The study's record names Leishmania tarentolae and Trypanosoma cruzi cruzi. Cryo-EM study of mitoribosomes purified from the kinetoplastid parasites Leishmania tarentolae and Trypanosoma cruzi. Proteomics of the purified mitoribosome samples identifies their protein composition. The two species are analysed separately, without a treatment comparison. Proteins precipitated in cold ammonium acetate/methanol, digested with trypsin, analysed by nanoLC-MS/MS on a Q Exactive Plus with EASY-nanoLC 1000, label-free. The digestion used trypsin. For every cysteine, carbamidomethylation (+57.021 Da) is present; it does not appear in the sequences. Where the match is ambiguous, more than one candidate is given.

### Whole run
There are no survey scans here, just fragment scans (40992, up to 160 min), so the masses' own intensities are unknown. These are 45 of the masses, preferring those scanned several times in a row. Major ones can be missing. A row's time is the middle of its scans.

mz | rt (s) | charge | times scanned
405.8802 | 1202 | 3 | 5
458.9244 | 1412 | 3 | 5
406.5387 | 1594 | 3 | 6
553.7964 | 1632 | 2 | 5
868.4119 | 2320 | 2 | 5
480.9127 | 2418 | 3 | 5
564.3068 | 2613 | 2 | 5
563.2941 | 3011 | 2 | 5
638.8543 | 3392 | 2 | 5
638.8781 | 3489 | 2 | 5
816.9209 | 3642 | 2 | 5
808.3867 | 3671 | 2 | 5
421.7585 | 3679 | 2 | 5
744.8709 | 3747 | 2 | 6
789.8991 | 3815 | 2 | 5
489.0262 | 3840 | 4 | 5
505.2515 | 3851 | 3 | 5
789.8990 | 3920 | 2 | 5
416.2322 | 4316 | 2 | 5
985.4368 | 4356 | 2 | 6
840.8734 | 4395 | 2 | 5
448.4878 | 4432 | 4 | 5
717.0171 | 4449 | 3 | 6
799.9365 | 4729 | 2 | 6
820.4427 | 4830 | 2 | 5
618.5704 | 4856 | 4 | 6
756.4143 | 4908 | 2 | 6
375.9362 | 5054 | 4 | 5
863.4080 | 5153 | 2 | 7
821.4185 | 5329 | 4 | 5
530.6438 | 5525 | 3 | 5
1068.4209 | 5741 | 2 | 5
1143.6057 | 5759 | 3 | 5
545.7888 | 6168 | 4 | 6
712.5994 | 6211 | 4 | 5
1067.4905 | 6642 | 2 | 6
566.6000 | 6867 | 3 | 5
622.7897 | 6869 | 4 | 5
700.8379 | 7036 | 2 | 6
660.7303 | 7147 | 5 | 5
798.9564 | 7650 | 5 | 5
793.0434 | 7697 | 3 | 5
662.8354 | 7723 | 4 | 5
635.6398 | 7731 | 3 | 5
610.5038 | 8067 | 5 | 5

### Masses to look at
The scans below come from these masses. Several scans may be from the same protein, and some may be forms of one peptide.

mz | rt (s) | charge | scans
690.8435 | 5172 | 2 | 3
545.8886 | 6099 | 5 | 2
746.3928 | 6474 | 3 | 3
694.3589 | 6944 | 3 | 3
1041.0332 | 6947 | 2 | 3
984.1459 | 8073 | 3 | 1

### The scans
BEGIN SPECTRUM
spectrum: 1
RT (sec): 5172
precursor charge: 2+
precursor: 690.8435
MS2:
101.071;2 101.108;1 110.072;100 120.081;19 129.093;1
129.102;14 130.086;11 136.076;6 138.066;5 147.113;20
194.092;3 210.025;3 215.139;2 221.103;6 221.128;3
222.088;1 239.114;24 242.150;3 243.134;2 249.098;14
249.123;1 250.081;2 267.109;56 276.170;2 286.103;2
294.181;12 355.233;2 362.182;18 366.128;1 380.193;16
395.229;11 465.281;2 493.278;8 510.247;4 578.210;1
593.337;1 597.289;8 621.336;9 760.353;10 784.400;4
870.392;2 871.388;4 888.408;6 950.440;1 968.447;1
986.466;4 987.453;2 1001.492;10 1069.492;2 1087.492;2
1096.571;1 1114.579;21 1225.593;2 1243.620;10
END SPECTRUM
Peak labels:
y1: 147.113
y2: 294.181
y3: 395.229
y5: 597.289
y6: 760.353
y7: 888.408
y8: 1001.492
y9: 1114.579
y10: 1243.620
b2: 267.109
b3: 380.193
b4: 493.278
b5: 621.336
b6: 784.400
b8: 986.466
y1-H2O: 129.102
y1-NH3: 130.086
y2-H2O: 276.170
y7-H2O: 870.392
y7-NH3: 871.388
y9-H2O: 1096.571
b2-H2O: 249.098
b3-H2O: 362.182
b8-H2O: 968.447
b9-H2O: 1069.492
a2: 239.114
a4: 465.281
a5: 593.337
internal EL-CO: 215.139
internal TF-CO: 221.128
internal LQ: 242.150
internal EL: 243.134
internal TF: 249.123
internal LLQ: 355.233
internal YSD: 366.128
imm. Q: 101.071
imm. K: 101.108
imm. H: 110.072
imm. F: 120.081
imm. Y: 136.076
Proposed peptides:
1) HELLQYSDTFK, 99%
From: Large ribosomal subunit protein mL46 N-terminal domain-containing protein (LtaPh_0600300, A0A640KA56)

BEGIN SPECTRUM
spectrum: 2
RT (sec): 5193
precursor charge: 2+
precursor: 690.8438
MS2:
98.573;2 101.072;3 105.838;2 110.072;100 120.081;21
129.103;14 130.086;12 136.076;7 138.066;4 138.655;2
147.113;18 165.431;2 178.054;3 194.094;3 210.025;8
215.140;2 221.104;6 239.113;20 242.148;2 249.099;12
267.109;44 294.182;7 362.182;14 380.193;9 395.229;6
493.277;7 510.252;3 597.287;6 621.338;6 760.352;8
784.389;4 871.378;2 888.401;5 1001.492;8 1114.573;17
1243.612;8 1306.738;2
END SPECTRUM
Same precursor as scan 1 and at about the same time. Shared peaks include that scan's y2, y3, y5, y6, y7, y8, y9 and y10.
Peak labels:
y1: 147.113
y2: 294.182
y3: 395.229
y4: 510.252
y5: 597.287
y6: 760.352
y7: 888.401
y8: 1001.492
y9: 1114.573
y10: 1243.612
b2: 267.109
b3: 380.193
b4: 493.277
b5: 621.338
b6: 784.389
y1-H2O: 129.103
y1-NH3: 130.086
y7-NH3: 871.378
b2-H2O: 249.099
b3-H2O: 362.182
a2: 239.113
internal LQ: 242.148
imm. Q: 101.072
imm. H: 110.072
imm. F: 120.081
imm. Y: 136.076
Proposed peptides:
1) HELLQYSDTFK, 99%
From: Large ribosomal subunit protein mL46 N-terminal domain-containing protein (LtaPh_0600300, A0A640KA56)

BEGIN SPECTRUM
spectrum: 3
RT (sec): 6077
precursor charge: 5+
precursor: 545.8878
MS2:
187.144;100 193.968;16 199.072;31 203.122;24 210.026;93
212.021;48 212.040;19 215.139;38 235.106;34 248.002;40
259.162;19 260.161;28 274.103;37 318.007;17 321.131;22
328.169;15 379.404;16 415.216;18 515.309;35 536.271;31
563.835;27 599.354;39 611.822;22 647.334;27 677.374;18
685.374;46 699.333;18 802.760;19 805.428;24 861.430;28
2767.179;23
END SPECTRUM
Peak labels:
y8 2+: 515.309
y9 2+: 563.835
y10 2+: 599.354
y12 2+: 685.374
b2: 215.139
b22 3+: 805.428
a2: 187.144
internal SAD: 274.103
Proposed peptides:
1) LTSADMWRPNALGDAPPLRHTLHR, 90%
From: Large ribosomal subunit protein mL46 N-terminal domain-containing protein (LtaPh_0600300, A0A640KA56)

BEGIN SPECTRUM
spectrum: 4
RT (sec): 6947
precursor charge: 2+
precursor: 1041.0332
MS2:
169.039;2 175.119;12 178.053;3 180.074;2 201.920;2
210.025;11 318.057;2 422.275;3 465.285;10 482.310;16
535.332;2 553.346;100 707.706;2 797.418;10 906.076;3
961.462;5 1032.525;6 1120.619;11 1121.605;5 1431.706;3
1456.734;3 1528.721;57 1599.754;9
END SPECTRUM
Peak labels:
y1: 175.119
y4: 482.310
y5: 553.346
y11: 1120.619
y14 2+: 797.418
b8: 961.462
b14: 1528.721
b15: 1599.754
y4-NH3: 465.285
precursor-NH3 2+: 1032.525
Proposed peptides:
1) LTSADMWRPNALGDAPPLR, 90%
From: Large ribosomal subunit protein mL46 N-terminal domain-containing protein (LtaPh_0600300, A0A640KA56)

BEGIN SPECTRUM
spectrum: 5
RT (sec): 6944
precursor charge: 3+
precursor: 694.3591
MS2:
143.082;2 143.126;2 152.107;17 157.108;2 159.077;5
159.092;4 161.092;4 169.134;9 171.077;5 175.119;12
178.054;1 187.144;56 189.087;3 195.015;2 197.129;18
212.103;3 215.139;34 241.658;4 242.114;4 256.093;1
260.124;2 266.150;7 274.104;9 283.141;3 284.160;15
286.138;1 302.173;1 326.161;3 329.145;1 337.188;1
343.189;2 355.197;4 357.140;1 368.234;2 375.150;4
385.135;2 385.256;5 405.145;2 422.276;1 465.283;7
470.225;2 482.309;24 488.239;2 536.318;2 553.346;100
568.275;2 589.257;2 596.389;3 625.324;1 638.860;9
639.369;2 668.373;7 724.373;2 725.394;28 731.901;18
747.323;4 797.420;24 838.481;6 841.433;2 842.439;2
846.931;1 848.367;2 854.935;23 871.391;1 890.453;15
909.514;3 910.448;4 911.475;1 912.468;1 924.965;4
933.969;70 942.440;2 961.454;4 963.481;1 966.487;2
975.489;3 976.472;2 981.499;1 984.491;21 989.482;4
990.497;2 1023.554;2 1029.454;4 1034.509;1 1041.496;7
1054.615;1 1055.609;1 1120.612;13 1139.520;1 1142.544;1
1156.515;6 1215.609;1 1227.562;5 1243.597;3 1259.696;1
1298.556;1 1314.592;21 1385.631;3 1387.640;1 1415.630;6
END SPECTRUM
The same neutral mass as scan 4, in a different charge state and at about the same time. Recurring here: that scan's b8, y1, y4, y5, y11 and y14 2+.
Peak labels:
y1: 175.119
y3: 385.256
y4: 482.309
y4 2+: 241.658
y5: 553.346
y6: 668.373
y7: 725.394
y8: 838.481
y9: 909.514
y10: 1023.554
y11: 1120.612
y12 2+: 638.860
y13 2+: 731.901
y14 2+: 797.420
y15 2+: 854.935
y16 2+: 890.453
y17 2+: 933.969
y18 2+: 984.491
b2: 215.139
b3: 302.173
b5: 488.239
b8: 961.454
b11: 1243.597
y1-H2O: 157.108
y4-NH3: 465.283
y5-NH3: 536.318
y12-NH3: 1259.696
y17-H2O 2+: 924.965
y18-H2O 2+: 975.489
b2-H2O: 197.129
b3-H2O: 284.160
b4-H2O: 355.197
b5-H2O: 470.225
a2: 187.144
internal SA: 159.077
internal TS-CO: 161.092
internal TS-H2O: 171.077
internal TS: 189.087
internal PN: 212.103
internal TSA-H2O: 242.114
internal SAD-H2O: 256.093
internal TSA: 260.124
internal APP: 266.150
internal SAD: 274.104
internal PNA: 283.141
internal LGD: 286.138
internal WR: 343.189
internal TSAD: 375.150
internal SADM: 405.145
internal PNALGD: 568.275
internal DMWR: 589.257
imm. W: 159.092
Proposed peptides:
1) LTSADMWRPNALGDAPPLR, 99%
From: Large ribosomal subunit protein mL46 N-terminal domain-containing protein (LtaPh_0600300, A0A640KA56)

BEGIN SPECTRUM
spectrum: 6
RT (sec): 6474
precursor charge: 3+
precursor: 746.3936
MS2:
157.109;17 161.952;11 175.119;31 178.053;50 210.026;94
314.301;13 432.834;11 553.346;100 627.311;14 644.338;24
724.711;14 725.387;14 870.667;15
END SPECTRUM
Relative to scan 5, the neutral mass is about 156.10 Da heavier. Recurring here: scan 5's y1, y5 and y7. Shifted by that mass: scan 5's b5 to 644.338 (b6 here).
Peak labels:
y1: 175.119
y5: 553.346
y7: 725.387
b6: 644.338
y1-H2O: 157.109
b6-NH3: 627.311
Proposed peptides:
1) RLTSADMWRPNALGDAPPLR, 60%
From: Large ribosomal subunit protein mL46 N-terminal domain-containing protein (LtaPh_0600300, A0A640KA56), if the peptide is right

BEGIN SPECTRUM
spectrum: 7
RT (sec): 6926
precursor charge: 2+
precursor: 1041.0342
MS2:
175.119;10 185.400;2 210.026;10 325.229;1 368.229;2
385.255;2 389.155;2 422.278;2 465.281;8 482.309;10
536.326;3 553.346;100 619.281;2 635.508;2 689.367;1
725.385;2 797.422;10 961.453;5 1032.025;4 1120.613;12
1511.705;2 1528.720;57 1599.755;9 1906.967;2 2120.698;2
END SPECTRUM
The same neutral mass as scan 5, in a different charge state and at about the same time. Recurring here: scan 5's b8, y1, y3, y4, y5, y7, y11 and y14 2+.
Peak labels:
y1: 175.119
y3: 385.255
y4: 482.309
y5: 553.346
y7: 725.385
y11: 1120.613
y14 2+: 797.422
b6: 619.281
b8: 961.453
b14: 1528.720
b15: 1599.755
b18: 1906.967
y3-NH3: 368.229
y4-NH3: 465.281
y5-NH3: 536.326
b14-NH3: 1511.705
precursor-H2O 2+: 1032.025
Proposed peptides:
1) LTSADMWRPNALGDAPPLR, 90%
From: Large ribosomal subunit protein mL46 N-terminal domain-containing protein (LtaPh_0600300, A0A640KA56)

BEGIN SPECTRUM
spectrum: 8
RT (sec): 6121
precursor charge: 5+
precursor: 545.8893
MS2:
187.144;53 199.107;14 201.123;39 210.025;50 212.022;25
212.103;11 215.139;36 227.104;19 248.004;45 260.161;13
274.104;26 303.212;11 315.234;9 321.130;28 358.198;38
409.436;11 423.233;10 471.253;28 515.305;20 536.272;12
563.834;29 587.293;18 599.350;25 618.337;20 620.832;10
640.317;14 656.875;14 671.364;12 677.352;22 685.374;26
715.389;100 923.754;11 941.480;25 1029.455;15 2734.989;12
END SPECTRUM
Same precursor as scan 3. Recurring here: that scan's b2, y8 2+, y9 2+, y10 2+ and y12 2+.
Peak labels:
y8 2+: 515.305
y9 2+: 563.834
y10 2+: 599.350
y12 2+: 685.374
b2: 215.139
a2: 187.144
internal SAD: 274.104
Proposed peptides:
1) LTSADMWRPNALGDAPPLRHTLHR, 90%
From: Large ribosomal subunit protein mL46 N-terminal domain-containing protein (LtaPh_0600300, A0A640KA56)
Further peaks fit a co-eluting peptide: DLKNPMKPPAFPEPWERK, 4+, precursor 545.79. Ions: y2 303.212, b4 471.253, y4 618.337, y5 715.389, y7 941.480

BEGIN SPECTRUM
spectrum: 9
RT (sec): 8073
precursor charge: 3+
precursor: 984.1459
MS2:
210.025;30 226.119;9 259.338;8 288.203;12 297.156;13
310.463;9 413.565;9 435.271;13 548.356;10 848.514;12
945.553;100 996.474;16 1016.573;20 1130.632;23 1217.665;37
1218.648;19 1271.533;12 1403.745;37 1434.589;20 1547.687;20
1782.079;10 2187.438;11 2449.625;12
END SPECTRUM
Peak labels:
y2: 288.203
y3: 435.271
y4: 548.356
y8: 945.553
y10: 1130.632
y11: 1217.665
y12: 1403.745
b10: 996.474
b12: 1271.533
b13: 1434.589
b14: 1547.687
internal PQ: 226.119
internal APQ: 297.156
Proposed peptides:
1) AISSHNSEGLDCYIWSNAPQATLFLR, 90%
From: Large ribosomal subunit protein mL46 N-terminal domain-containing protein (LtaPh_0600300, A0A640KA56)

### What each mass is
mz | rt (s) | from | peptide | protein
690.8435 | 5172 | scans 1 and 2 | HELLQYSDTFK | Large ribosomal subunit protein mL46 N-terminal domain-containing protein (A0A640KA56)
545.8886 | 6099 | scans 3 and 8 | LTSADMWRPNALGDAPPLRHTLHR | Large ribosomal subunit protein mL46 N-terminal domain-containing protein (A0A640KA56)
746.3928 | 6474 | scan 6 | RLTSADMWRPNALGDAPPLR (uncertain) | Large ribosomal subunit protein mL46 N-terminal domain-containing protein (A0A640KA56), if the peptide is right
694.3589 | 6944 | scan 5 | LTSADMWRPNALGDAPPLR | Large ribosomal subunit protein mL46 N-terminal domain-containing protein (A0A640KA56)
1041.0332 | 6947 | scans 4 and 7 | LTSADMWRPNALGDAPPLR | Large ribosomal subunit protein mL46 N-terminal domain-containing protein (A0A640KA56)
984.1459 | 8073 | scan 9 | AISSHNSEGLDCYIWSNAPQATLFLR | Large ribosomal subunit protein mL46 N-terminal domain-containing protein (A0A640KA56)

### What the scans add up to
- Scans 1, 2, 3, 4, 5, 7, 8 and 9: 4 peptides of Large ribosomal subunit protein mL46 N-terminal domain-containing protein (LtaPh_0600300, A0A640KA56). These scans cover residues 231-254, 292-317 and 353-363 of its 382 residues. Scan 6 may belong here too.